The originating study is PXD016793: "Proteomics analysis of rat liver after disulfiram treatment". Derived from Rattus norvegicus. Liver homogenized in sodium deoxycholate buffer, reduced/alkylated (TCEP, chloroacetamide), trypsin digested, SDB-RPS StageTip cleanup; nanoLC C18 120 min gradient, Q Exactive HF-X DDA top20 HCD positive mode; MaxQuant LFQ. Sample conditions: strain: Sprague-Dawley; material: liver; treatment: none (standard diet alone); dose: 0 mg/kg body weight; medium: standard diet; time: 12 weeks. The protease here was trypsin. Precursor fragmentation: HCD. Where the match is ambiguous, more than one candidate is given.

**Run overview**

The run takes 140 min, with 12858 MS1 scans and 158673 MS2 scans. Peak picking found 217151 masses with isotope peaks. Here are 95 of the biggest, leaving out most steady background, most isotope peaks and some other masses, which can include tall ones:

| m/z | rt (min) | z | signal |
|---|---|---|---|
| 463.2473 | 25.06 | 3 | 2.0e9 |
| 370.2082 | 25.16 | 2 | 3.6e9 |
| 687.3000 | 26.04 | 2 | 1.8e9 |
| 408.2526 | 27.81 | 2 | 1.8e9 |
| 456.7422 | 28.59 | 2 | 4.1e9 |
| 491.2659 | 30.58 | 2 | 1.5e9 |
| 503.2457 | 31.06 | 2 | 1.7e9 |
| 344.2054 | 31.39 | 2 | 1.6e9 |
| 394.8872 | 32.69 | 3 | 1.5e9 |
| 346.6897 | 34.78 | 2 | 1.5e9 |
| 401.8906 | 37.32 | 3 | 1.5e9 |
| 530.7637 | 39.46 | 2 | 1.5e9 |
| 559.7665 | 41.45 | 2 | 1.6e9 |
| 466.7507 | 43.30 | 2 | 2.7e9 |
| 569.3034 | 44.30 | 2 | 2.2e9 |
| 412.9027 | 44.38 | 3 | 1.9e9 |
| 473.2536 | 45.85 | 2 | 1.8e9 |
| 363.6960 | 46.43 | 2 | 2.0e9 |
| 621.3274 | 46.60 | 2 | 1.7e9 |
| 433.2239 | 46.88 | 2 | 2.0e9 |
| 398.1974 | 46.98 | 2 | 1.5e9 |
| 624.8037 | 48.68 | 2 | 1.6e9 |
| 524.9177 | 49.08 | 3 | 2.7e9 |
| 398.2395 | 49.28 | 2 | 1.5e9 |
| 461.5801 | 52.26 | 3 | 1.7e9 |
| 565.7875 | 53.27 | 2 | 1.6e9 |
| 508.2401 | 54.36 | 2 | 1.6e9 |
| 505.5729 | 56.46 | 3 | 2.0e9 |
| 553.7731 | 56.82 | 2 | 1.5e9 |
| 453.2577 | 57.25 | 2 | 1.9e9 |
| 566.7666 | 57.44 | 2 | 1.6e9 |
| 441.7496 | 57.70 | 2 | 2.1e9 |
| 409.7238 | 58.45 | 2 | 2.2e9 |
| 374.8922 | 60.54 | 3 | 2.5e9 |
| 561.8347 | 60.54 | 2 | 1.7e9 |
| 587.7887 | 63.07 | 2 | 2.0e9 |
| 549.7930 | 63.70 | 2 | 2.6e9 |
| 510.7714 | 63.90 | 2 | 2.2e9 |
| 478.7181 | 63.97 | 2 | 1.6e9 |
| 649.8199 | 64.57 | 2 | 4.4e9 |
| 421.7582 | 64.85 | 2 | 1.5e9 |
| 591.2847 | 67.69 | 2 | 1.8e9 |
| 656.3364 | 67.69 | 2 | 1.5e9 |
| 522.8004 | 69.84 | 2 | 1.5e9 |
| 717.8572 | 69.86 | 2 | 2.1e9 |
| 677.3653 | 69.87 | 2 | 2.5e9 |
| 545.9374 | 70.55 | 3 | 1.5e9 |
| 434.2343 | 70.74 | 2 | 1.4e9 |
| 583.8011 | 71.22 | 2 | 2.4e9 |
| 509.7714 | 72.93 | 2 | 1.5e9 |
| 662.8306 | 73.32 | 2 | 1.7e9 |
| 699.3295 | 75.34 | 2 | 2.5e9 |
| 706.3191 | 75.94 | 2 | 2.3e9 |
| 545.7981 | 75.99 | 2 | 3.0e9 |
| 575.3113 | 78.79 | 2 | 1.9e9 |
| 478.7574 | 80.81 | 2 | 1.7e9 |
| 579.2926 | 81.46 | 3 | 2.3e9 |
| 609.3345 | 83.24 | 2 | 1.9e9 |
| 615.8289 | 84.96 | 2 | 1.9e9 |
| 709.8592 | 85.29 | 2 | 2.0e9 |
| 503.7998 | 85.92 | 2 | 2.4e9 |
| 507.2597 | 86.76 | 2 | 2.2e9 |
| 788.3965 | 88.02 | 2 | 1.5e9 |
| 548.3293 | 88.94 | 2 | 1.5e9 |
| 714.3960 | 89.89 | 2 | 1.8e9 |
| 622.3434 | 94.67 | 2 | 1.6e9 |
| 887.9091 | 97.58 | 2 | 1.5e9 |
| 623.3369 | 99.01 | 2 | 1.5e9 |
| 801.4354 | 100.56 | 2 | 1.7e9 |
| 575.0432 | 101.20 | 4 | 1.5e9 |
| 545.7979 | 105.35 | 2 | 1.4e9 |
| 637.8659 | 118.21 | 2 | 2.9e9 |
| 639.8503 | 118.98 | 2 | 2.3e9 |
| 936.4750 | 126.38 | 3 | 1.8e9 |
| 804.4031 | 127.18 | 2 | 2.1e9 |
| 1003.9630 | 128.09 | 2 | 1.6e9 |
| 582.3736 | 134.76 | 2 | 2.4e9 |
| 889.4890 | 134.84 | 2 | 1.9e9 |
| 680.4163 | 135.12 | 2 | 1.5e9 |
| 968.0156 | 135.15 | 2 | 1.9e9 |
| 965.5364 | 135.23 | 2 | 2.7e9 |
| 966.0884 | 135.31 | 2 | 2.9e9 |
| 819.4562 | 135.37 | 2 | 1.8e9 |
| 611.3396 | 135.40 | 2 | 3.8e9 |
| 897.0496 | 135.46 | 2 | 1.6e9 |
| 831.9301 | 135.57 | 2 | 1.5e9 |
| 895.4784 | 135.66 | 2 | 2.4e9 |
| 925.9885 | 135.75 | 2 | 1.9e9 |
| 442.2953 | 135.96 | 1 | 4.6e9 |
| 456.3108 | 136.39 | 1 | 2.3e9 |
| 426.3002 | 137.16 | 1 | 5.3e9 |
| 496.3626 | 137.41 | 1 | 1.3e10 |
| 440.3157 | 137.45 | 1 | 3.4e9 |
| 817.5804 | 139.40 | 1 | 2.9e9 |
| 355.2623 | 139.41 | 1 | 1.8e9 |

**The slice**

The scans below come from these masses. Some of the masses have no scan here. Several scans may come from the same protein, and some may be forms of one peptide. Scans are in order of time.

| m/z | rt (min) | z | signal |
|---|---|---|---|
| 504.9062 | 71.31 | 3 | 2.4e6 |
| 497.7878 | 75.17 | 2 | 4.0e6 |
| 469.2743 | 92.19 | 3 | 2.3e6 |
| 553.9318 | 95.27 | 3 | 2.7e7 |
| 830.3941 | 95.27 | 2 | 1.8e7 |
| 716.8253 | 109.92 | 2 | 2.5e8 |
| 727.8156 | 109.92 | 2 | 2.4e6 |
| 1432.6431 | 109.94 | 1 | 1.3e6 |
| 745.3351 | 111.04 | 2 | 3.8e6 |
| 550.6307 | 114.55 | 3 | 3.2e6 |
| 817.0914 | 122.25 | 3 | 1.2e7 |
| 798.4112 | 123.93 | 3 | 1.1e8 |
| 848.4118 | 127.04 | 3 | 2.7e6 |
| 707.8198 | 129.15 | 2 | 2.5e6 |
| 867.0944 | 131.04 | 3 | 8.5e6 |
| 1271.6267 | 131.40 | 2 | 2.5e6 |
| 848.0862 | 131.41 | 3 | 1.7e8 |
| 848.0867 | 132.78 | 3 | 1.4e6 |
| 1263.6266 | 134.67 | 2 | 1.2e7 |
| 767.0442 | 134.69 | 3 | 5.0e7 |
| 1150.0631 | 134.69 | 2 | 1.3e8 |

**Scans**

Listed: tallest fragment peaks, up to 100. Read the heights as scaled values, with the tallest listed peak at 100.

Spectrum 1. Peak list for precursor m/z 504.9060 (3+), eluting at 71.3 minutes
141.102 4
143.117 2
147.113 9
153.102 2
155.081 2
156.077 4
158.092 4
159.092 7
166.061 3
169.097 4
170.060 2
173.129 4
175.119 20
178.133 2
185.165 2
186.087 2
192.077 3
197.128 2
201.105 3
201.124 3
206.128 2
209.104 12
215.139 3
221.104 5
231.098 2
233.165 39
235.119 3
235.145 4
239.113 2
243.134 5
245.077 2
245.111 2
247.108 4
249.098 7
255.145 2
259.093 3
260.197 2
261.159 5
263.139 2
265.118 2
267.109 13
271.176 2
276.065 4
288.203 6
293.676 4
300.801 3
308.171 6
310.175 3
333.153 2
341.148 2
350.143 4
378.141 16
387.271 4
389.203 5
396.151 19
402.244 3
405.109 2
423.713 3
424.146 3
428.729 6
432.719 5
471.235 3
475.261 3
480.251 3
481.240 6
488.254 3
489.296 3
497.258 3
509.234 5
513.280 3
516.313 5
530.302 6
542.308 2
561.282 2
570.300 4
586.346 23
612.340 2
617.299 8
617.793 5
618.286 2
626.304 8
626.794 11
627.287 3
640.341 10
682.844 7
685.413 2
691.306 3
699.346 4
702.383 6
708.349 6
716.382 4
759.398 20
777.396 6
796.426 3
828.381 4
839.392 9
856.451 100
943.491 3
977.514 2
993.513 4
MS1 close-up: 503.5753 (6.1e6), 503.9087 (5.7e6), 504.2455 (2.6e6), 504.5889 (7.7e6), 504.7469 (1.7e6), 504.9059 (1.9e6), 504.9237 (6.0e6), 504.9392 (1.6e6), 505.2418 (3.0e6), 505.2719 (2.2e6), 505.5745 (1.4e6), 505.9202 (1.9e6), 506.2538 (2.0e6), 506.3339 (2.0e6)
Best hit: ARESPVHSIC[Carbamidomethyl]DEL 45%
Peak assignments: 243.134 -> y2-H2O, 389.203 -> b7++, 423.713 -> b8-H2O++, 432.719 -> b8++, 480.251 -> b9-H2O++, 626.794 -> b11++, 640.341 -> b6, 691.306 -> b12++, 777.396 -> b7, 977.514 -> b9

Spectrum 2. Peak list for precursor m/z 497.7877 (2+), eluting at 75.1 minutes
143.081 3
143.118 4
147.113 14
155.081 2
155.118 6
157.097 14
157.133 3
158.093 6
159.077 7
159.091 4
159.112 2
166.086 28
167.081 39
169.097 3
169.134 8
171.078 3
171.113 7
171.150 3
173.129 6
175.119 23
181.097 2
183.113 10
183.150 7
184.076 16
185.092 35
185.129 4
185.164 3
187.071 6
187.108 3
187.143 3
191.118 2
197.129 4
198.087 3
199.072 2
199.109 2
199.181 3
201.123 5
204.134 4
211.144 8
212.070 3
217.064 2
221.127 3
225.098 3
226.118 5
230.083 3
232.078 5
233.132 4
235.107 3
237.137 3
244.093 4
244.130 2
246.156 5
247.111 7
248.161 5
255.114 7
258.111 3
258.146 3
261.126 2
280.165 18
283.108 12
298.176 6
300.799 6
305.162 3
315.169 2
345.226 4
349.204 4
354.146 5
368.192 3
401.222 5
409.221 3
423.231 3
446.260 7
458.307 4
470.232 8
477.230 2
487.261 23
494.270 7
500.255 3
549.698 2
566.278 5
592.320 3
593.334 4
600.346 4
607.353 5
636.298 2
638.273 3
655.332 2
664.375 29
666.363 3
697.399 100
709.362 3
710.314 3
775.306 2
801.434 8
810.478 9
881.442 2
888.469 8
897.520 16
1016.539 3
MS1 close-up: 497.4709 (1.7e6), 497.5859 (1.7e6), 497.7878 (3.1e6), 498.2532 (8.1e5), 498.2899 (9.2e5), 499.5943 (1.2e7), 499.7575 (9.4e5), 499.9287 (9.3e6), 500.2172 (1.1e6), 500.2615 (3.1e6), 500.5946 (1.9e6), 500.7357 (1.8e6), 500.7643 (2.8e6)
Best hit: PSLPLPQSR 99%
Peak assignments: 157.097 -> a2, 158.093 -> y1-NH3, 167.081 -> b2-H2O, 173.129 -> internal-SL-CO, 175.119 -> y1, 183.113 -> internal-SL-H2O, 183.150 -> internal-LP-CO, 185.092 -> b2, 201.123 -> internal-SL, 211.144 -> internal-LP, 226.118 -> internal-PQ, 244.130 -> y4++, 280.165 -> b3-H2O, 298.176 -> b3, 349.204 -> y6++, 470.232 -> y4-NH3, 487.261 -> y4, 600.346 -> y5, 697.399 -> y6, 810.478 -> y7, 897.520 -> y8

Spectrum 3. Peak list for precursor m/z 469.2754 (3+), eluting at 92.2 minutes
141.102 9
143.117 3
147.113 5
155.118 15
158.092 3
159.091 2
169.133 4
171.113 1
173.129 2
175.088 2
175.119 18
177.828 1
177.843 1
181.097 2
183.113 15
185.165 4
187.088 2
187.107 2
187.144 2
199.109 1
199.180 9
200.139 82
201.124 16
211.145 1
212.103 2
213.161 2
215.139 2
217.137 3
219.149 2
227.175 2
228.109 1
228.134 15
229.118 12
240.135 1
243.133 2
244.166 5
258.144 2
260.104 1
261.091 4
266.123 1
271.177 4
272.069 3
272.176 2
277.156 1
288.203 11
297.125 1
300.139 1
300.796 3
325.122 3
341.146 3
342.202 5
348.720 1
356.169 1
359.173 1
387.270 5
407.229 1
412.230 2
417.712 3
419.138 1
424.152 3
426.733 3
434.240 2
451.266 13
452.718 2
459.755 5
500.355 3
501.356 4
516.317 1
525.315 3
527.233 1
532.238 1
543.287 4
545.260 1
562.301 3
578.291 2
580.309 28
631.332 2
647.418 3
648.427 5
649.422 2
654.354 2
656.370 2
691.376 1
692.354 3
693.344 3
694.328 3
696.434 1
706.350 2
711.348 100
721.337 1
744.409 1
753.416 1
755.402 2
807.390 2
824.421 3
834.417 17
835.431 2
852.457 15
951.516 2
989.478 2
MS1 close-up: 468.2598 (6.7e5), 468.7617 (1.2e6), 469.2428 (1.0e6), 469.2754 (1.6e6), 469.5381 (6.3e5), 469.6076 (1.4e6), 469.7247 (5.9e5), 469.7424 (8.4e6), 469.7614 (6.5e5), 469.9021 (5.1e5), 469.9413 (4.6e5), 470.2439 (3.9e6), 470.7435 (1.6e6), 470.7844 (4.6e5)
Best hit: ILDIVPTEIHQK 90%
Peak assignments: 147.113 -> y1, 199.180 -> a2, 227.175 -> b2, 258.144 -> y2-NH3, 342.202 -> b3, 412.230 -> y3, 426.733 -> y7++, 525.315 -> y4, 654.354 -> y5, 755.402 -> y6, 835.431 -> y7-NH3, 852.457 -> y7

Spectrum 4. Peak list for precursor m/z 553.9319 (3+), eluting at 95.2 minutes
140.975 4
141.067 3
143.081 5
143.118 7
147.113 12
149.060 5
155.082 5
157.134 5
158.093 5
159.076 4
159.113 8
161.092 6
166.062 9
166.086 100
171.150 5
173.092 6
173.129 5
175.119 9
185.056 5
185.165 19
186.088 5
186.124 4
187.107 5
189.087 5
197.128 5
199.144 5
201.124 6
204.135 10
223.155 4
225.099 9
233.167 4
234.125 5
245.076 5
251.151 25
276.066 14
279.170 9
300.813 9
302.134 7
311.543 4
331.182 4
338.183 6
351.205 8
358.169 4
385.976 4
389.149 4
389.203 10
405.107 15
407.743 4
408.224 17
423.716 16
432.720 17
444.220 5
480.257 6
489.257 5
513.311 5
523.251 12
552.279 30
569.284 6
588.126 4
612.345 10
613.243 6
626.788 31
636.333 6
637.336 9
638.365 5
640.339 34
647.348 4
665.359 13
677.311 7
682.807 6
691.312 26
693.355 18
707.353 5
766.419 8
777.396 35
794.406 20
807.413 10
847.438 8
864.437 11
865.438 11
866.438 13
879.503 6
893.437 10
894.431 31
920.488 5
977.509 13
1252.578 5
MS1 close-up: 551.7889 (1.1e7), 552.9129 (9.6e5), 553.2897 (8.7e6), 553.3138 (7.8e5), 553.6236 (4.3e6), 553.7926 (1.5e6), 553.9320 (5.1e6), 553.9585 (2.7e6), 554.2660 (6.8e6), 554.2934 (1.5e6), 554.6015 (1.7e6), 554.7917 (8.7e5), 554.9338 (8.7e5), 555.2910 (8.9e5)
Best hit: ARESPVHSIC[Carbamidomethyl]DELF 99%
Peak assignments: 166.086 -> y1, 279.170 -> y2, 389.149 -> internal-IC[Carbamidomethyl]D, 389.203 -> b7++, 405.107 -> internal-C[Carbamidomethyl]DE, 423.716 -> b8-H2O++, 432.720 -> b8++, 444.220 -> b4, 480.257 -> b9-H2O++, 489.257 -> b9++, 569.284 -> b10++, 612.345 -> a6, 626.788 -> b11++, 640.339 -> b6, 682.807 -> b12-NH3++, 691.312 -> b12++, 777.396 -> b7, 864.437 -> b8, 977.509 -> b9, 1252.578 -> b11
Further peaks fit a co-eluting peptide: IHSVDLQATGLDGFGK/3 at m/z 553.29, with 147.113 -> y1, 204.135 -> y2, 251.151 -> b2, 338.183 -> b3, 351.205 -> y3, 408.224 -> y4, 523.251 -> y5, 552.279 -> b5, 636.333 -> y6, 665.359 -> b6, 693.355 -> y7, 794.406 -> y8, 865.438 -> y9

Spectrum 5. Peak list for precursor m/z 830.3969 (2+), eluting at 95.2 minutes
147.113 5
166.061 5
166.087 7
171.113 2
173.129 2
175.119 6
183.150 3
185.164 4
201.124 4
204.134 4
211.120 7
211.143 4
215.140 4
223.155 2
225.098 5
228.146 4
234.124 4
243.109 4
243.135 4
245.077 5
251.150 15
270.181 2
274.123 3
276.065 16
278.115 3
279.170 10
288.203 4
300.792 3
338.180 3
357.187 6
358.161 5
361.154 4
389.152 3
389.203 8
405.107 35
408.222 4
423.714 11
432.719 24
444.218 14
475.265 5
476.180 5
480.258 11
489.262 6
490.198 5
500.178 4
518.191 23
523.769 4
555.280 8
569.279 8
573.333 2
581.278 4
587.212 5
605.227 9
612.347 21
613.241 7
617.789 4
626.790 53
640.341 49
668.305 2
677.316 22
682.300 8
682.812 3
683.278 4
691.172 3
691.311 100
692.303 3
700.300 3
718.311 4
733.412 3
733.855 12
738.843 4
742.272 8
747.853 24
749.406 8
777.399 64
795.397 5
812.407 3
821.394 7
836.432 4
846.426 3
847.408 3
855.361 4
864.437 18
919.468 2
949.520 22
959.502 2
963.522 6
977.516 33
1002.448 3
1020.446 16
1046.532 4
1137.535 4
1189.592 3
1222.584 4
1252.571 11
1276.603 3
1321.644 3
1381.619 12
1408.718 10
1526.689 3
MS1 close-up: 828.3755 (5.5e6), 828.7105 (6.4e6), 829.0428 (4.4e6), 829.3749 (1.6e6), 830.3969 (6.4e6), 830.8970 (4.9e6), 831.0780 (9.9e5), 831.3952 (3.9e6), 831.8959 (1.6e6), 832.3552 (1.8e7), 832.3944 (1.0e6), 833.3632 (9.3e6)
The same neutral mass as scan 4, at another charge and at about the same time. Recurring here: scan 4's b9, b9++, b10++, b11, b11++, b12++, y1 and y2.
Best hit: ARESPVHSIC[Carbamidomethyl]DELF 99%
Peak assignments: 166.087 -> y1, 173.129 -> internal-SI-CO, 201.124 -> internal-SI, 211.120 -> b2-NH3, 215.140 -> internal-EL-CO, 225.098 -> internal-HS, 228.146 -> b2, 243.135 -> internal-EL, 245.077 -> internal-DE, 274.123 -> internal-IC[Carbamidomethyl], 276.065 -> internal-C[Carbamidomethyl]D, 279.170 -> y2, 338.180 -> internal-HSI, 357.187 -> b3, 358.161 -> internal-DEL, 361.154 -> internal-SIC[Carbamidomethyl], 389.203 -> b7++, 405.107 -> internal-C[Carbamidomethyl]DE, 423.714 -> b8-H2O++, 432.719 -> b8++, 444.218 -> b4, 476.180 -> internal-SIC[Carbamidomethyl]D, 480.258 -> b9-H2O++, 489.262 -> b9++, 518.191 -> internal-IC[Carbamidomethyl]DE, 569.279 -> b10++, 612.347 -> a6, 617.789 -> b11-H2O++, 626.790 -> b11++, 640.341 -> b6, 682.300 -> b12-H2O++, 691.311 -> b12++, 738.843 -> b13-H2O++, 747.853 -> b13++, 749.406 -> a7, 777.399 -> b7, 821.394 -> p-H2O++, 836.432 -> a8, 846.426 -> b8-H2O, 847.408 -> b8-NH3, 864.437 -> b8, 949.520 -> a9, 959.502 -> b9-H2O, 977.516 -> b9, 1020.446 -> y8, 1252.571 -> b11, 1381.619 -> b12

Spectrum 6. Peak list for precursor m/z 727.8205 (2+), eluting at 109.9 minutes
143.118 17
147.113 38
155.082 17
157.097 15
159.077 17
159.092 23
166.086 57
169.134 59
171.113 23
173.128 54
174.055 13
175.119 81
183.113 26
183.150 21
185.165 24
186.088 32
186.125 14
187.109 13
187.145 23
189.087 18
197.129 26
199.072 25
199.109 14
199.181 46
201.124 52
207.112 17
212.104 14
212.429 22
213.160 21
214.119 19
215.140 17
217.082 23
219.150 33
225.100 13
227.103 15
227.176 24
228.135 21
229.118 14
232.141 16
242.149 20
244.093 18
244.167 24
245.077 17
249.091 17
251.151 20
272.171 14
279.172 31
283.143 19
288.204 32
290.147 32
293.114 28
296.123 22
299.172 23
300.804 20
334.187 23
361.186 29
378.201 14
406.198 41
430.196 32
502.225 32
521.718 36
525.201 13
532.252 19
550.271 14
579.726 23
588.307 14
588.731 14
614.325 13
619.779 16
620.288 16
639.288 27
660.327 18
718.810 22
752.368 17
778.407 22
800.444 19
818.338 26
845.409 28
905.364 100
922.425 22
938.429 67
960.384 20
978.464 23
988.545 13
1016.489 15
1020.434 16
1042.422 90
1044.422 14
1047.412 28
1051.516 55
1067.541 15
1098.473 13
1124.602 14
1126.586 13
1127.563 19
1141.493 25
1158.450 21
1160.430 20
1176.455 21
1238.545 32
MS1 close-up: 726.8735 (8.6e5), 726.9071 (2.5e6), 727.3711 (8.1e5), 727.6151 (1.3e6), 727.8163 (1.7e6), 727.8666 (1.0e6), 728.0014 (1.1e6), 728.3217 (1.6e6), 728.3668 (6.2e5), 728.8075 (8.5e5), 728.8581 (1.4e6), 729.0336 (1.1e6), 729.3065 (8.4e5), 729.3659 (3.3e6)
Against scan 4, the neutral mass is about 205.15 Da lighter. The peaks in common include scan 4's y1 and y2. Shifted by that mass, divided by the ion's charge: scan 4's b12++ to 588.731 (b10++ here).
Best hit: ESPVHSIC[Carbamidomethyl]DELF, carrying a sodium ion in place of a proton (+21.982 Da) at an undetermined site 90%
Peak assignments: 166.086 -> y1, 189.087 -> a2, 199.072 -> b2-H2O, 217.082 -> b2, 279.172 -> y2, 296.123 -> b3-H2O, 334.187 -> internal-PVH, 430.196 -> y3, 521.718 -> y8++, 532.252 -> b5-H2O, 550.271 -> b5, 579.726 -> b10-H2O++, 588.731 -> b10++, 619.779 -> y10++, 718.810 -> p-H2O++, 818.338 -> y6, 905.364 -> y7, 1042.422 -> y8, 1141.493 -> y9, 1158.450 -> b10-H2O, 1176.455 -> b10, 1238.545 -> y10

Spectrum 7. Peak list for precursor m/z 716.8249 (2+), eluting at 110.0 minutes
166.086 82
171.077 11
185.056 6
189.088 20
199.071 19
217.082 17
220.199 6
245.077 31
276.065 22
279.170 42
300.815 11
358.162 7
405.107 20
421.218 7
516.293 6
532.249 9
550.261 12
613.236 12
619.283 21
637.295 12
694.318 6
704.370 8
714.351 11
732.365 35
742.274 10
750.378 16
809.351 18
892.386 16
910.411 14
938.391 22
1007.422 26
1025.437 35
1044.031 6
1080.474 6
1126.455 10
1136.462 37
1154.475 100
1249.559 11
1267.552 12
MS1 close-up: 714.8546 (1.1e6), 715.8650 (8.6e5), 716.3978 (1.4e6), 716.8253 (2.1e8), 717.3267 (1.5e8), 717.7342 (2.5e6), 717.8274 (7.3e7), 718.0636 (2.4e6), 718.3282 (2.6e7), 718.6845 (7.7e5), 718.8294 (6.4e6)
Against scan 6, this peptide measures about 21.99 Da lighter. Shared peaks include that scan's b2, b5, y1 and y2. Moved by the same mass: scan 6's b10 to 1154.475.
Best hit: ESPVHSIC[Carbamidomethyl]DELF 99%
Peak assignments: 166.086 -> y1, 189.088 -> a2, 199.071 -> b2-H2O, 217.082 -> b2, 245.077 -> internal-DE, 276.065 -> internal-C[Carbamidomethyl]D, 279.170 -> y2, 358.162 -> internal-DEL, 405.107 -> internal-C[Carbamidomethyl]DE, 421.218 -> internal-SPVH, 532.249 -> b5-H2O, 550.261 -> b5, 619.283 -> b6-H2O, 637.295 -> b6, 732.365 -> b7-H2O, 750.378 -> b7, 910.411 -> b8, 1007.422 -> b9-H2O, 1025.437 -> b9, 1136.462 -> b10-H2O, 1154.475 -> b10, 1249.559 -> b11-H2O, 1267.552 -> b11

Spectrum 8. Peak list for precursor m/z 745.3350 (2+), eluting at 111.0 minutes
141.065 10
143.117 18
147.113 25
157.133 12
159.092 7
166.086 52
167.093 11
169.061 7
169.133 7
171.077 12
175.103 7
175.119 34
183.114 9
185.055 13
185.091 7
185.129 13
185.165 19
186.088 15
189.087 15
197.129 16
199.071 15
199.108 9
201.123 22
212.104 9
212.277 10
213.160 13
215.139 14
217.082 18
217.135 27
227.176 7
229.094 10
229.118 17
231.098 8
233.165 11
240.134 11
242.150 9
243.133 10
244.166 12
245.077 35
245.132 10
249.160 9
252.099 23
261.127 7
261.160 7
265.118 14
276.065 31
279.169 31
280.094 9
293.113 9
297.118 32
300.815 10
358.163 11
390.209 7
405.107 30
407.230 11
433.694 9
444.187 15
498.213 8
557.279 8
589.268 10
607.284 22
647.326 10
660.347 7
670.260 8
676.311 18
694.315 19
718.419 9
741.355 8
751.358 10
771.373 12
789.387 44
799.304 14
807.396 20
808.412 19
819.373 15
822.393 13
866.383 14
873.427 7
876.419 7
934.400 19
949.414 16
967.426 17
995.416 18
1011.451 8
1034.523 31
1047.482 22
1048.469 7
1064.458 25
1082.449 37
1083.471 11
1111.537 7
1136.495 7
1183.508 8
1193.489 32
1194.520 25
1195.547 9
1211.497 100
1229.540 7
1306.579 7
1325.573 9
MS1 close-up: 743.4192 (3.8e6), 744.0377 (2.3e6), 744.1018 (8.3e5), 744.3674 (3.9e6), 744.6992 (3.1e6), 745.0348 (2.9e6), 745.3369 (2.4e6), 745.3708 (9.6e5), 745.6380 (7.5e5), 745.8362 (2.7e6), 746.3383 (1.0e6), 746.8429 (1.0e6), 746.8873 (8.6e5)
Relative to scan 7, the neutral mass is about 57.02 Da heavier. Shared peaks include scan 7's b2, y1 and y2. Moved by the same mass: scan 7's b5 to 607.284, b6 to 694.315, b7 to 807.396, b8 to 967.426, b9 to 1082.449.
Best hit: ESPVH[Carbamidomethyl]SIC[Carbamidomethyl]DELF 75%
Peak assignments: 166.086 -> y1, 189.087 -> a2, 199.071 -> b2-H2O, 217.082 -> b2, 261.160 -> y2-H2O, 279.169 -> y2, 358.163 -> internal-DEL, 405.107 -> internal-C[Carbamidomethyl]DE, 589.268 -> b5-H2O, 607.284 -> b5, 676.311 -> b6-H2O, 694.315 -> b6, 751.358 -> internal-PVH[Carbamidomethyl]SIC[Carbamidomethyl], 789.387 -> b7-H2O, 807.396 -> b7, 949.414 -> b8-H2O, 967.426 -> b8, 1082.449 -> b9, 1183.508 -> a10, 1193.489 -> b10-H2O, 1211.497 -> b10, 1306.579 -> b11-H2O

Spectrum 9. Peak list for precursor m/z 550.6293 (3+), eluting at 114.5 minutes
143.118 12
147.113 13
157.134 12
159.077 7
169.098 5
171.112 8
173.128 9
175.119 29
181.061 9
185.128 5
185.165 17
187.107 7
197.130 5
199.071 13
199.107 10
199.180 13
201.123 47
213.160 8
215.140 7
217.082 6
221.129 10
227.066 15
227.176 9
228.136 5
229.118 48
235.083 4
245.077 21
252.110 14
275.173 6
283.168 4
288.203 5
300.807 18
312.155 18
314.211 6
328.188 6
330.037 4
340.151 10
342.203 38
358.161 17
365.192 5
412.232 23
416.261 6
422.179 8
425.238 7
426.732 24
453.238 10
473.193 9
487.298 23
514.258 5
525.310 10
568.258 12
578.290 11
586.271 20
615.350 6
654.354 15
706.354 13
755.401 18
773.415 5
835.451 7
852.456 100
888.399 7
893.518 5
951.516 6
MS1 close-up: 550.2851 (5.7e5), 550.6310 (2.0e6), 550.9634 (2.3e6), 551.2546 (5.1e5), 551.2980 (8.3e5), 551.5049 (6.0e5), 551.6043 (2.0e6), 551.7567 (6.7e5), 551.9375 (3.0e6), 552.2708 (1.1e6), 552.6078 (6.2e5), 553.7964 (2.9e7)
Against scan 3, the neutral mass is about 244.06 Da heavier. Recurring here: scan 3's y1, y3, y4, y5, y6, y7 and y7++. Shifted by that mass: that scan's b3 to 586.271 (b5 here).
Best hit: EDILDIVPTEIHQK 99%
Peak assignments: 147.113 -> y1, 217.082 -> a2, 227.066 -> b2-H2O, 245.077 -> b2, 275.173 -> y2, 328.188 -> internal-DIV, 340.151 -> b3-H2O, 342.203 -> internal-DIL, 358.161 -> b3, 412.232 -> y3, 425.238 -> internal-DIVP, 426.732 -> y7++, 453.238 -> b4-H2O, 525.310 -> y4, 568.258 -> b5-H2O, 578.290 -> internal-PTEIH, 586.271 -> b5, 654.354 -> y5, 706.354 -> internal-PTEIHQ, 755.401 -> y6, 852.456 -> y7, 951.516 -> y8

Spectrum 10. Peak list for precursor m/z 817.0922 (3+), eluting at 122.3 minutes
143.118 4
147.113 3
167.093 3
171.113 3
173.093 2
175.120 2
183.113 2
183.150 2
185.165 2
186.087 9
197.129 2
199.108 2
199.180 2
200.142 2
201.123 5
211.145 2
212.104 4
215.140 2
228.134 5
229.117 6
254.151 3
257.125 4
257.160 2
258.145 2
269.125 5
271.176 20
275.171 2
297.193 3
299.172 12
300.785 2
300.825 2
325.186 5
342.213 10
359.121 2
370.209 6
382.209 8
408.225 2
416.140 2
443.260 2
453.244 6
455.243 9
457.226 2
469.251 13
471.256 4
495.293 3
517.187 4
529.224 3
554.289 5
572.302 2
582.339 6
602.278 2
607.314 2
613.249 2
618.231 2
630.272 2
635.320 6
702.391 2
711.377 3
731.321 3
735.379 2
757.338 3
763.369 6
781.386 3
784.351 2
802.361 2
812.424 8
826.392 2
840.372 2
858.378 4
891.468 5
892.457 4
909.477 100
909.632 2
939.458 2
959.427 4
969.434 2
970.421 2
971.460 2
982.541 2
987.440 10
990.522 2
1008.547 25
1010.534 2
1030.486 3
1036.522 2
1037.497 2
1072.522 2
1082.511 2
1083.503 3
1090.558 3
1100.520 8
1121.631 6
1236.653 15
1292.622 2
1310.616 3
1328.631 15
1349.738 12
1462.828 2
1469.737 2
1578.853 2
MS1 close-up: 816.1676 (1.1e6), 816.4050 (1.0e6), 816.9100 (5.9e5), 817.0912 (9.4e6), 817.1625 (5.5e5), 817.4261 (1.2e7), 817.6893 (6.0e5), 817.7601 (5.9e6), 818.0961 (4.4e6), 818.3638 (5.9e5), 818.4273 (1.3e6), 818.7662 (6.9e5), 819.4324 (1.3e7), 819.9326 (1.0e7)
Best hit: AGGLATTGNEDILDIVPTEIH[Carbamidomethyl]QK 90%
Peak assignments: 143.118 -> internal-GL-CO, 147.113 -> y1, 171.113 -> internal-GL, 173.093 -> internal-AT, 186.087 -> b3, 197.129 -> internal-VP, 199.108 -> internal-PT, 201.123 -> internal-DI-CO, 228.134 -> internal-GGL, 229.117 -> internal-DI, 257.160 -> y2-H2O, 258.145 -> y2-NH3, 271.176 -> a4, 275.171 -> y2, 299.172 -> b4, 342.213 -> a5, 359.121 -> internal-NED, 370.209 -> b5, 416.140 -> internal-GNED, 443.260 -> a6, 453.244 -> b6-H2O, 455.243 -> y7++, 457.226 -> internal-DILD, 469.251 -> y3, 471.256 -> b6, 554.289 -> b7-H2O, 572.302 -> b7, 582.339 -> y4, 711.377 -> y5, 763.369 -> internal-PTEIH[Carbamidomethyl]Q, 812.424 -> y6, 891.468 -> y7-H2O, 892.457 -> y7-NH3, 909.477 -> y7, 969.434 -> b11-H2O, 987.440 -> b11, 1008.547 -> y8, 1072.522 -> a12, 1082.511 -> b12-H2O, 1083.503 -> b12-NH3, 1100.520 -> b12, 1121.631 -> y9, 1236.653 -> y10, 1310.616 -> b14-H2O, 1328.631 -> b14, 1349.738 -> y11, 1462.828 -> y12

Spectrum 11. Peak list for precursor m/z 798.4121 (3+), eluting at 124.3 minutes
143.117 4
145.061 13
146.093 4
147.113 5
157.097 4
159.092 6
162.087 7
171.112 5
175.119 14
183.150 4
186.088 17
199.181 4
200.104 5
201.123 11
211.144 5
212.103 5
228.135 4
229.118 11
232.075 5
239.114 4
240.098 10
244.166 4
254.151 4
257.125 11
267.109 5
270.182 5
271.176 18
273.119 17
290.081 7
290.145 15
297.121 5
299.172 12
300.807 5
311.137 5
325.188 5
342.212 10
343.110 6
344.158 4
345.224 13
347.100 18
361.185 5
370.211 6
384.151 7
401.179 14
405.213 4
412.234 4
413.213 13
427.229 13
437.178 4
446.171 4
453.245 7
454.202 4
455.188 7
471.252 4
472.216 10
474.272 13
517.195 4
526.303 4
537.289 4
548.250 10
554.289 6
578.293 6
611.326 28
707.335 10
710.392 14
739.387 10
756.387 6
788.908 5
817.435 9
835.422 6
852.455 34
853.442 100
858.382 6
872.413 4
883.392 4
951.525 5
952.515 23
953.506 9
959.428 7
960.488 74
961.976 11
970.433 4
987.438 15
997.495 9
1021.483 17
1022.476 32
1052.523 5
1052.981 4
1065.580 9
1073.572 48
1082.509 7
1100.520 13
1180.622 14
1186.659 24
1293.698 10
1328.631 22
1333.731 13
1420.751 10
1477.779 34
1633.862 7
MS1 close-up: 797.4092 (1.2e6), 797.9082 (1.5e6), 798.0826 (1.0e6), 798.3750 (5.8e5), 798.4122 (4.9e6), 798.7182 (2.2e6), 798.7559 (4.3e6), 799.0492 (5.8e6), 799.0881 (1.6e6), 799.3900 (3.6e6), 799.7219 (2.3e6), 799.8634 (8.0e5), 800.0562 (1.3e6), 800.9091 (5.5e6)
Relative to scan 10, this peptide measures about 56.04 Da lighter. Shared peaks include scan 10's b3, b4, b5, b6, b11, b12, b14 and y1. Moved by the same mass, divided by the ion's charge: that scan's y3 to 413.213, y4 to 526.303, y6 to 756.387, y7 to 853.442, y7++ to 427.229.
Best hit: AGGLATTGNEDILDIVPTEIHQ[Deamidated]K 65%
Peak assignments: 147.113 -> y1, 186.088 -> b3, 228.135 -> internal-GGL, 271.176 -> a4, 273.119 -> internal-TGN, 299.172 -> b4, 342.212 -> a5, 370.211 -> b5, 413.213 -> y3, 427.229 -> y7++, 453.245 -> b6-H2O, 471.252 -> b6, 526.303 -> y4, 554.289 -> b7-H2O, 578.293 -> internal-PTEIH, 611.326 -> b8-H2O, 707.335 -> internal-PTEIHQ[Deamidated], 756.387 -> y6, 817.435 -> y14-NH3++, 835.422 -> y7-H2O, 853.442 -> y7, 872.413 -> b10, 952.515 -> y8, 961.976 -> y17++, 987.438 -> b11, 1065.580 -> y9, 1082.509 -> b12-H2O, 1100.520 -> b12, 1180.622 -> y10, 1293.698 -> y11, 1328.631 -> b14, 1633.862 -> y14-NH3

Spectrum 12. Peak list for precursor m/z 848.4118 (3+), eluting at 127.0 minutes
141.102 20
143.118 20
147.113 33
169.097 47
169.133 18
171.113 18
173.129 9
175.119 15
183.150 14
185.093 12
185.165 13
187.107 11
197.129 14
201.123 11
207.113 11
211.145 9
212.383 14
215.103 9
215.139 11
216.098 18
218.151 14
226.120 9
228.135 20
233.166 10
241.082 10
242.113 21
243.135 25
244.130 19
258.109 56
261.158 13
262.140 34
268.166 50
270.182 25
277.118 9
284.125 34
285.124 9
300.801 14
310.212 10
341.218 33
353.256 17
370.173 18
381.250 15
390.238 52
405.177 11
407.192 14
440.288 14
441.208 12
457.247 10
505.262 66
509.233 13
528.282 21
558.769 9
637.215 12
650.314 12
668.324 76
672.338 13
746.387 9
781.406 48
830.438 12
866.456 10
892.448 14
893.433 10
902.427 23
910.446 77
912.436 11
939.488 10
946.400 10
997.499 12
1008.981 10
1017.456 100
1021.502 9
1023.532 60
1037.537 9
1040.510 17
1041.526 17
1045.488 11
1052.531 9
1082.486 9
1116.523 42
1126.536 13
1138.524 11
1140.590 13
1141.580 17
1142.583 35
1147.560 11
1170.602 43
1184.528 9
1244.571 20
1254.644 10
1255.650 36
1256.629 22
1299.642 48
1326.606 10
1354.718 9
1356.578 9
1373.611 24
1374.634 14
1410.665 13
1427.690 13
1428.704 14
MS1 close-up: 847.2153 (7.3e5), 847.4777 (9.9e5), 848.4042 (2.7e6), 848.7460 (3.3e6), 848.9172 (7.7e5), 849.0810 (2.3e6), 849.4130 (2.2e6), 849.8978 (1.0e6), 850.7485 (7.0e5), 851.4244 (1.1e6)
Best hit: unknown

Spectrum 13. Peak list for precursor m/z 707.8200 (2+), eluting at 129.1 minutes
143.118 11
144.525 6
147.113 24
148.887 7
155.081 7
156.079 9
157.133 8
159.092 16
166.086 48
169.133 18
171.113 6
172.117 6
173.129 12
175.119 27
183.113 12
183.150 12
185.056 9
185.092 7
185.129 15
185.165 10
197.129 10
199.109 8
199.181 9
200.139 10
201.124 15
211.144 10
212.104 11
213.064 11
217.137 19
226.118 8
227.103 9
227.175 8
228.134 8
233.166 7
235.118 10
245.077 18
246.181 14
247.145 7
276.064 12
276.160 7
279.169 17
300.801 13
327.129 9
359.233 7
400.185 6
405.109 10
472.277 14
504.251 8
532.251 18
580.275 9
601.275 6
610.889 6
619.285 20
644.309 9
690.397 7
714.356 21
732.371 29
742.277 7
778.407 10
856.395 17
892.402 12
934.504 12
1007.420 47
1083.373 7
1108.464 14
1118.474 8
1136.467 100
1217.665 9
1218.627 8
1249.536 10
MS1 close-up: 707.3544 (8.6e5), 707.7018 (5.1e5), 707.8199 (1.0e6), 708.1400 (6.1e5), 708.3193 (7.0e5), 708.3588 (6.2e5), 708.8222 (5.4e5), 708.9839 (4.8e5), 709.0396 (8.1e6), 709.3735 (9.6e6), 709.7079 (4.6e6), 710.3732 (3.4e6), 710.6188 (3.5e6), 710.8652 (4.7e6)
Relative to scan 7, this peptide measures about 18.01 Da lighter. Shared peaks include scan 7's y1 and y2. Moved by the same mass: scan 7's b5 to 532.251, b6 to 619.285, b7 to 732.371, b8 to 892.402, b9 to 1007.420.
Best hit: [Glu->pyro-Glu]-ESPVHSIC[Carbamidomethyl]DELF 65%
Peak assignments: 166.086 -> y1, 279.169 -> y2, 405.109 -> internal-C[Carbamidomethyl]DE, 532.251 -> b5, 601.275 -> b6-H2O, 619.285 -> b6, 714.356 -> b7-H2O, 732.371 -> b7, 892.402 -> b8, 1007.420 -> b9, 1118.474 -> b10-H2O, 1136.467 -> b10, 1249.536 -> b11

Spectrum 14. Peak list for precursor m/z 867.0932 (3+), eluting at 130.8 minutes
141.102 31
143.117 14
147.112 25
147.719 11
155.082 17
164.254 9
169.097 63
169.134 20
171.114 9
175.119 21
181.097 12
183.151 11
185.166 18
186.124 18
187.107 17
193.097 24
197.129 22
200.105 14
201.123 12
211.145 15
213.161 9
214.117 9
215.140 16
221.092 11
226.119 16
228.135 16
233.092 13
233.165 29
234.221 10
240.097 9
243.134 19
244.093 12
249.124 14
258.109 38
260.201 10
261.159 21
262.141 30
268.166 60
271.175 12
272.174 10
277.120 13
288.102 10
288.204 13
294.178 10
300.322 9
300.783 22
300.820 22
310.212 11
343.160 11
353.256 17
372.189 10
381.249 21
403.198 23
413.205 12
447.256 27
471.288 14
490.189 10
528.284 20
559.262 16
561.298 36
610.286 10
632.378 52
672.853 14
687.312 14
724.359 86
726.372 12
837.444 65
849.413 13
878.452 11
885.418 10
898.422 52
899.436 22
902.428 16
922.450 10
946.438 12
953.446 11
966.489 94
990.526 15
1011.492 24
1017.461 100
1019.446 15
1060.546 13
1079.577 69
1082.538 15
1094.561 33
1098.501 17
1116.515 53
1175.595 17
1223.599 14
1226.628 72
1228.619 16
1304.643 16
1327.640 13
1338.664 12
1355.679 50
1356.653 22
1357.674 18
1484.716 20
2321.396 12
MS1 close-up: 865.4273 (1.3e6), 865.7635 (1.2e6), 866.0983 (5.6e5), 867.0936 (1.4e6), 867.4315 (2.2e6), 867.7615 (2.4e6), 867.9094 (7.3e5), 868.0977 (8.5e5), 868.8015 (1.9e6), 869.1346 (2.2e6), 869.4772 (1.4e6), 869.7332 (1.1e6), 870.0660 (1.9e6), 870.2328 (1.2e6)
Best hit: APVIM[Oxidation]GSTEDVQEFLEIYNK[Carbamidomethyl]DK 75%
Peak assignments: 141.102 -> a2, 147.112 -> y1, 169.097 -> b2, 169.134 -> internal-PV-CO, 185.166 -> internal-VI-CO, 197.129 -> internal-PV, 213.161 -> internal-VI, 215.140 -> internal-LE-CO, 228.135 -> internal-VQ, 233.165 -> internal-FL-CO, 240.097 -> internal-QE-H2O, 243.134 -> internal-LE, 249.124 -> internal-EF-CO, 258.109 -> internal-QE, 261.159 -> internal-FL, 262.141 -> y2, 268.166 -> b3, 277.120 -> internal-EF, 310.212 -> internal-PVI, 343.160 -> internal-DVQ, 353.256 -> a4, 381.249 -> b4, 447.256 -> y3, 528.284 -> b5, 561.298 -> y4, 724.359 -> y5, 837.444 -> y6, 849.413 -> y13++, 902.428 -> b9, 966.489 -> y7, 1017.461 -> b10, 1079.577 -> y8, 1098.501 -> b11-H2O, 1116.515 -> b11, 1226.628 -> y9, 1338.664 -> y10-NH3, 1355.679 -> y10

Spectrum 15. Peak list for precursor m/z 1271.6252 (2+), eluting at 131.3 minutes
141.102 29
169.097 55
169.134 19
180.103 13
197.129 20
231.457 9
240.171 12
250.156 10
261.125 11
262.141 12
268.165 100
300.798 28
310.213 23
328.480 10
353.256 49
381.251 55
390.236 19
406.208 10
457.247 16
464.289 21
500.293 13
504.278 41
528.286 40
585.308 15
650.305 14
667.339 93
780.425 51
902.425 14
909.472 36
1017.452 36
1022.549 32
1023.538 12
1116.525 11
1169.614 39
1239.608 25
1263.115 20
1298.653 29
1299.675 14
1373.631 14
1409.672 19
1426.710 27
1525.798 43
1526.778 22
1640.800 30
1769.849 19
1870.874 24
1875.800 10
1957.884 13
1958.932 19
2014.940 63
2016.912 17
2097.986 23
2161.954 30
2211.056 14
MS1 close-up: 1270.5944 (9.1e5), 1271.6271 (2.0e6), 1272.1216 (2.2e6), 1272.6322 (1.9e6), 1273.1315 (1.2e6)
Best hit: APVIM[Oxidation]GSTEDVQEFLEIYNKDK 99%
Peak assignments: 141.102 -> a2, 169.097 -> b2, 169.134 -> internal-PV-CO, 197.129 -> internal-PV, 240.171 -> a3, 250.156 -> b3-H2O, 261.125 -> internal-IM[Oxidation], 262.141 -> y2, 268.165 -> b3, 310.213 -> internal-PVI, 353.256 -> a4, 381.251 -> b4, 390.236 -> y3, 406.208 -> internal-YNK, 457.247 -> internal-PVIM[Oxidation], 464.289 -> b5-CH4SO, 500.293 -> a5, 504.278 -> y4, 528.286 -> b5, 585.308 -> b6, 650.305 -> y5-NH3, 667.339 -> y5, 780.425 -> y6, 902.425 -> b9, 909.472 -> y7, 1017.452 -> b10, 1022.549 -> y8, 1116.525 -> b11, 1169.614 -> y9, 1263.115 -> p-NH3++, 1298.653 -> y10, 1373.631 -> b13, 1409.672 -> y11-NH3, 1426.710 -> y11, 1525.798 -> y12, 1640.800 -> y13, 1769.849 -> y14, 1870.874 -> y15, 2014.940 -> y17, 2097.986 -> y18-CH4SO, 2161.954 -> y18

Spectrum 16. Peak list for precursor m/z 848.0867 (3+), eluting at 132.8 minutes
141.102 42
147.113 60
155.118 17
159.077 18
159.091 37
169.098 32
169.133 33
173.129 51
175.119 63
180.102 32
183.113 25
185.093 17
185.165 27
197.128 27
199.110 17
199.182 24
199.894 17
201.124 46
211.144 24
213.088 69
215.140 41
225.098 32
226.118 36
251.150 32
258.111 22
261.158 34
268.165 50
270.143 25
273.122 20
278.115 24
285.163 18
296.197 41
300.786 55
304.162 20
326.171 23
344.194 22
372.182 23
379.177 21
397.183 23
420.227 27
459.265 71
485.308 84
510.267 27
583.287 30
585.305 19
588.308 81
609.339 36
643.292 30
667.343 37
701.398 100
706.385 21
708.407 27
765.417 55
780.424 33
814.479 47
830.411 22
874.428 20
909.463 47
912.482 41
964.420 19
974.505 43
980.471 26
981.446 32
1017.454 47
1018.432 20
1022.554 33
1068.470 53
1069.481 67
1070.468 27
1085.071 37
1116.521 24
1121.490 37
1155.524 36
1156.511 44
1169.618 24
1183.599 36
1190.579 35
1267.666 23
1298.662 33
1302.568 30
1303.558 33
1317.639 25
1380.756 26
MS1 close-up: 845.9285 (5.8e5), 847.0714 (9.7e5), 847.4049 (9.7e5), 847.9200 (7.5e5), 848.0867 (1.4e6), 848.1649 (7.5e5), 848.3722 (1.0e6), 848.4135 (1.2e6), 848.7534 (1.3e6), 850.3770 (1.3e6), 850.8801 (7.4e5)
The same neutral mass as scan 15, in a different charge state. Recurring here: that scan's b10, b11, y5, y6, y7, y8, y9 and y10.
Best hit: APVIM[Oxidation]GSTEDVQEFLEIYNKDK 99%
Peak assignments: 141.102 -> a2, 147.113 -> y1, 169.098 -> b2, 268.165 -> b3, 585.305 -> b6, 667.343 -> y5, 780.424 -> y6, 909.463 -> y7, 1017.454 -> b10, 1022.554 -> y8, 1116.521 -> b11, 1169.618 -> y9, 1298.662 -> y10

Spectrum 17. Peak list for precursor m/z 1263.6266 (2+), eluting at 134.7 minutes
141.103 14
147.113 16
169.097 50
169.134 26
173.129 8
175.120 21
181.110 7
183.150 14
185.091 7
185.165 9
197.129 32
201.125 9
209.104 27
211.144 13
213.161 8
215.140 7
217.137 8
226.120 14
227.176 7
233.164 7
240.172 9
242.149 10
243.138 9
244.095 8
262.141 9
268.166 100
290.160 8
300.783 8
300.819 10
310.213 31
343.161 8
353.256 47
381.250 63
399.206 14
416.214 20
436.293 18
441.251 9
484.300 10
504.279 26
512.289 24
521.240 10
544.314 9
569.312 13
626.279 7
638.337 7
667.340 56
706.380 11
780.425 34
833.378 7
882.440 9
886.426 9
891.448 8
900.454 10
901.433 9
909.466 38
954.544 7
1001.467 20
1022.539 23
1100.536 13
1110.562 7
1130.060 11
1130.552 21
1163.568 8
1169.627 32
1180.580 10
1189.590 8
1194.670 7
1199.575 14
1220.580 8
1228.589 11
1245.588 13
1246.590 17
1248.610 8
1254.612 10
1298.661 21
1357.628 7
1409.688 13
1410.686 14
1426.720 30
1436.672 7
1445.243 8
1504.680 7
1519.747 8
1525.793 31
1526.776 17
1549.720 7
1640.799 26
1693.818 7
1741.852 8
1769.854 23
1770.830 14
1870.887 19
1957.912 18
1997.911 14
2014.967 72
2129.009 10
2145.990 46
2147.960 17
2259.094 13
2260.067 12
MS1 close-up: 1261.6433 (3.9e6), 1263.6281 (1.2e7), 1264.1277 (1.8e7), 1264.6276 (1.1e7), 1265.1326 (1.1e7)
Compared with scan 15, the neutral mass is about 16.00 Da lighter. Recurring here: scan 15's y9, y10, y11, y12, y13, y14, y15 and y17. Moved by the same mass: scan 15's b5 to 512.289, b6 to 569.312, b9 to 886.426, b10 to 1001.467, b11 to 1100.536.
Best hit: APVIMGSTEDVQEFLEIYNKDK 99%
Peak assignments: 141.103 -> a2, 147.113 -> y1, 169.097 -> b2, 169.134 -> internal-PV-CO, 185.165 -> internal-VI-CO, 197.129 -> internal-PV, 213.161 -> internal-VI, 240.172 -> a3, 262.141 -> y2, 268.166 -> b3, 310.213 -> internal-PVI, 343.161 -> internal-DVQ, 353.256 -> a4, 381.250 -> b4, 441.251 -> internal-PVIM, 504.279 -> y4, 512.289 -> b5, 569.312 -> b6, 638.337 -> b7-H2O, 667.340 -> y5, 780.425 -> y6, 886.426 -> b9, 891.448 -> y7-H2O, 909.466 -> y7, 1001.467 -> b10, 1022.539 -> y8, 1100.536 -> b11, 1130.060 -> y19++, 1130.552 -> y19++ isotope, 1169.627 -> y9, 1228.589 -> b12, 1254.612 -> p-H2O++, 1298.661 -> y10, 1357.628 -> b13, 1409.688 -> y11-NH3, 1410.686 -> y11-NH3 isotope, 1426.720 -> y11, 1504.680 -> b14, 1525.793 -> y12, 1640.799 -> y13, 1769.854 -> y14, 1870.887 -> y15, 1957.912 -> y16, 1997.911 -> y17-NH3, 2014.967 -> y17, 2129.009 -> y18-NH3, 2145.990 -> y18, 2259.094 -> y19

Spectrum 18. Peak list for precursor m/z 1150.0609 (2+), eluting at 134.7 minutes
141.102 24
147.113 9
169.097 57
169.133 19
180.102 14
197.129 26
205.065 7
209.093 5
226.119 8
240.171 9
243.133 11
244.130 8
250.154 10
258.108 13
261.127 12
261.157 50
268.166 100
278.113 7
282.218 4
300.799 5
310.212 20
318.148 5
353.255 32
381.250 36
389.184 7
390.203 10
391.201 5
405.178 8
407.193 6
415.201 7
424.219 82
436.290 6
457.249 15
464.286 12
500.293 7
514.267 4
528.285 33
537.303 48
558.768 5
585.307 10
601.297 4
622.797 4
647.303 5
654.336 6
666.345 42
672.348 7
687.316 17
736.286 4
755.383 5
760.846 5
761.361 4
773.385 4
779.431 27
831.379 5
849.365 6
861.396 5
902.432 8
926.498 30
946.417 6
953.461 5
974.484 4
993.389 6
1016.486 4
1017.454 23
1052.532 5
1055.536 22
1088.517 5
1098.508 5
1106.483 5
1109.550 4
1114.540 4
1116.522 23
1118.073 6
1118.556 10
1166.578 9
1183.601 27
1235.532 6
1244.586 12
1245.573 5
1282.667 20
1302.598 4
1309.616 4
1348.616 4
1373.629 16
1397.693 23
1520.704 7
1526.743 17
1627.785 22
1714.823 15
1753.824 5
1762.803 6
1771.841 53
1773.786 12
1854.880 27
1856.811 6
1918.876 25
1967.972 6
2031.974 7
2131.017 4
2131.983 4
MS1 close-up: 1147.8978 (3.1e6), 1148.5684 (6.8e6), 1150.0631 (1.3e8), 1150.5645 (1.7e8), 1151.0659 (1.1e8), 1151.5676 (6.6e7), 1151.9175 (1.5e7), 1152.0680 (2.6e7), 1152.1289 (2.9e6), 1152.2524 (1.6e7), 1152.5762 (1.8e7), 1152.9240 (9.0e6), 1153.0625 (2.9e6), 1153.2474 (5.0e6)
Relative to scan 15, the neutral mass is about 243.13 Da lighter. Shared peaks include that scan's b3, b4, b5, b6, b9, b10, b11 and b13. Shifted by that mass: that scan's y3 to 147.113 (y1 here), y4 to 261.157 (y2 here), y5 to 424.219 (y3 here), y6 to 537.303 (y4 here), y7 to 666.345 (y5 here).
Best hit: APVIM[Oxidation]GSTEDVQEFLEIYNK 99%
Peak assignments: 141.102 -> a2, 147.113 -> y1, 169.097 -> b2, 169.133 -> internal-PV-CO, 197.129 -> internal-PV, 205.065 -> internal-M[Oxidation]G, 240.171 -> a3, 243.133 -> internal-LE, 244.130 -> y2-NH3, 250.154 -> b3-H2O, 258.108 -> internal-QE, 261.127 -> internal-IM[Oxidation], 261.157 -> y2, 268.166 -> b3, 278.113 -> internal-YN, 310.212 -> internal-PVI, 318.148 -> internal-IM[Oxidation]G, 353.255 -> a4, 381.250 -> b4, 390.203 -> internal-EFL, 405.178 -> internal-QEF, 407.193 -> y3-NH3, 424.219 -> y3, 457.249 -> internal-PVIM[Oxidation], 464.286 -> b5-CH4SO, 500.293 -> a5, 514.267 -> internal-PVIM[Oxidation]G, 528.285 -> b5, 537.303 -> y4, 585.307 -> b6, 601.297 -> internal-PVIM[Oxidation]GS, 666.345 -> y5, 755.383 -> b8-H2O, 773.385 -> b8, 779.431 -> y6, 902.432 -> b9, 926.498 -> y7, 953.461 -> b10-CH4SO, 1016.486 -> y17++, 1017.454 -> b10, 1052.532 -> b11-CH4SO, 1055.536 -> y8, 1098.508 -> b11-H2O, 1114.540 -> y19++, 1116.522 -> b11, 1166.578 -> y9-NH3, 1183.601 -> y9, 1244.586 -> b12, 1282.667 -> y10, 1373.629 -> b13, 1397.693 -> y11, 1520.704 -> b14, 1526.743 -> y12, 1627.785 -> y13, 1714.823 -> y14, 1753.824 -> y15-H2O, 1762.803 -> b16, 1771.841 -> y15, 1854.880 -> y16-CH4SO, 1918.876 -> y16, 1967.972 -> y17-CH4SO, 2031.974 -> y17, 2131.017 -> y18

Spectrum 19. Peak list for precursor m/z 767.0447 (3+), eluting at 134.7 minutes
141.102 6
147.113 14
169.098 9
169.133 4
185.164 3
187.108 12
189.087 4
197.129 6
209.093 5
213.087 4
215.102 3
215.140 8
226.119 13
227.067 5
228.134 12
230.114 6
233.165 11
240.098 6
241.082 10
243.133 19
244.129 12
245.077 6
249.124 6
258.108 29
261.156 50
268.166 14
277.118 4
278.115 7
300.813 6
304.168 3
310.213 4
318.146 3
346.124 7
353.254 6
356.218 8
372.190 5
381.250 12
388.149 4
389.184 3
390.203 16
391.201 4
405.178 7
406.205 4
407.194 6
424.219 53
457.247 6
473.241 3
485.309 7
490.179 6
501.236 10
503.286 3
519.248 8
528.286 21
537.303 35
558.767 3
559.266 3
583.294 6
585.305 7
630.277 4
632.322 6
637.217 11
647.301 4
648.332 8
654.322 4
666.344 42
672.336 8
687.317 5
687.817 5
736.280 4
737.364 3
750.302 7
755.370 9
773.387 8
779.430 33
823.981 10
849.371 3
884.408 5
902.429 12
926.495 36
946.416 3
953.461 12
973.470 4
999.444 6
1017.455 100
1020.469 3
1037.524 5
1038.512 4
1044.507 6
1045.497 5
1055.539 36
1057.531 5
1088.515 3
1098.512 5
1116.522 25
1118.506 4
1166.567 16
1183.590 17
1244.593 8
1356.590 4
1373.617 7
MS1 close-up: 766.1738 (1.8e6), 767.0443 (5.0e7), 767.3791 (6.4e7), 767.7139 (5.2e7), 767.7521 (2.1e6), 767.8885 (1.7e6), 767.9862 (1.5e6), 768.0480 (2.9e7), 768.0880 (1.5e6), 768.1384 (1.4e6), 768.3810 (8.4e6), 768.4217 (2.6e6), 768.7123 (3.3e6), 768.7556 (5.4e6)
The same neutral mass as scan 18, in a different charge state and at about the same time. Recurring here: that scan's y2, y3, y4, y5, y6, y7, y8 and y9.
Best hit: APVIM[Oxidation]GSTEDVQEFLEIYNK 99%
Peak assignments: 141.102 -> a2, 147.113 -> y1, 169.098 -> b2, 169.133 -> internal-PV-CO, 187.108 -> internal-DV-CO, 189.087 -> internal-ST, 197.129 -> internal-PV, 215.102 -> internal-DV, 215.140 -> internal-LE-CO, 227.067 -> internal-ED-H2O, 228.134 -> internal-VQ, 230.114 -> internal-QE-CO, 240.098 -> internal-QE-H2O, 243.133 -> internal-LE, 244.129 -> y2-NH3, 245.077 -> internal-ED, 249.124 -> internal-EF-CO, 258.108 -> internal-QE, 261.156 -> y2, 268.166 -> b3, 277.118 -> internal-EF, 278.115 -> internal-YN, 310.213 -> internal-PVI, 318.146 -> internal-IM[Oxidation]G, 346.124 -> internal-TED, 353.254 -> a4, 356.218 -> internal-LEI, 372.190 -> internal-EFL-H2O, 381.250 -> b4, 390.203 -> internal-EFL, 391.201 -> internal-IYN, 405.178 -> internal-QEF, 406.205 -> y3-H2O, 407.194 -> y3-NH3, 424.219 -> y3, 457.247 -> internal-PVIM[Oxidation], 503.286 -> internal-FLEI, 519.248 -> internal-EFLE, 528.286 -> b5, 537.303 -> y4, 583.294 -> y9-H2O++, 585.305 -> b6, 648.332 -> y5-H2O, 654.322 -> b7-H2O, 666.344 -> y5, 672.336 -> b7, 755.370 -> b8-H2O, 773.387 -> b8, 779.430 -> y6, 884.408 -> b9-H2O, 902.429 -> b9, 926.495 -> y7, 953.461 -> b10-CH4SO, 999.444 -> b10-H2O, 1017.455 -> b10, 1037.524 -> y8-H2O, 1038.512 -> y8-NH3, 1055.539 -> y8, 1098.512 -> b11-H2O, 1116.522 -> b11, 1166.567 -> y9-NH3, 1183.590 -> y9, 1244.593 -> b12, 1356.590 -> b13-NH3, 1373.617 -> b13

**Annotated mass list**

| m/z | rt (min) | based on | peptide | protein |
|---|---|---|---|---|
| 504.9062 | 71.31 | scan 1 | ARESPVHSIC[Carbamidomethyl]DEL (only a guess) | Fbp1, if the peptide is right |
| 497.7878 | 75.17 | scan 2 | PSLPLPQSR | Fbp1 |
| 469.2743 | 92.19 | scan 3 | ILDIVPTEIHQK | Fbp1 |
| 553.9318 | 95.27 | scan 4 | ARESPVHSIC[Carbamidomethyl]DELF | Fbp1 |
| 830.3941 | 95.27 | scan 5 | ARESPVHSIC[Carbamidomethyl]DELF | Fbp1 |
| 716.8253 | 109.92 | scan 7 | ESPVHSIC[Carbamidomethyl]DELF | Fbp1 |
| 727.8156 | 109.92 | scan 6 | ESPVHSIC[Carbamidomethyl]DELF with a sodium ion in place of a proton (+21.982 Da) (unlocalised) | Fbp1 |
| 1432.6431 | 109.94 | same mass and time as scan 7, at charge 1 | ESPVHSIC[Carbamidomethyl]DELF | Fbp1 |
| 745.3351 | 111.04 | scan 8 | ESPVH[Carbamidomethyl]SIC[Carbamidomethyl]DELF (uncertain) | Fbp1, if the peptide is right |
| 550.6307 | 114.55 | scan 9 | EDILDIVPTEIHQK | Fbp1 |
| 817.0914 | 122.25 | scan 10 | AGGLATTGNEDILDIVPTEIH[Carbamidomethyl]QK | Fbp1 |
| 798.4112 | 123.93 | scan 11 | AGGLATTGNEDILDIVPTEIHQ[Deamidated]K (uncertain) | Fbp1, if the peptide is right |
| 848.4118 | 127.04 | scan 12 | no label | - |
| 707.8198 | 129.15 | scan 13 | [Glu->pyro-Glu]-ESPVHSIC[Carbamidomethyl]DELF (uncertain) | Fbp1, if the peptide is right |
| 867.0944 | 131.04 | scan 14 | APVIM[Oxidation]GSTEDVQEFLEIYNK[Carbamidomethyl]DK (uncertain) | Fbp1, if the peptide is right |
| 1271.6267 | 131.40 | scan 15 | APVIM[Oxidation]GSTEDVQEFLEIYNKDK | Fbp1 |
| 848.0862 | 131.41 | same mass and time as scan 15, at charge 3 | APVIM[Oxidation]GSTEDVQEFLEIYNKDK | Fbp1 |
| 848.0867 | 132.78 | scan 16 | APVIM[Oxidation]GSTEDVQEFLEIYNKDK | Fbp1 |
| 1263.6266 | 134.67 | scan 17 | APVIMGSTEDVQEFLEIYNKDK | Fbp1 |
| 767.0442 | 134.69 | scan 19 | APVIM[Oxidation]GSTEDVQEFLEIYNK | Fbp1 |
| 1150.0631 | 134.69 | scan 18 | APVIM[Oxidation]GSTEDVQEFLEIYNK | Fbp1 |

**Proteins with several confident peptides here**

- Scans 2, 3, 4, 5, 6, 7, 9, 10, 15, 16, 17, 18 and 19: 8 peptides of Fructose-1,6-bisphosphatase 1 (Fbp1, P19112). These scans cover residues 292-336 and 341-363 of its 363 residues. Scans 1, 8, 11, 13 and 14 may belong here too.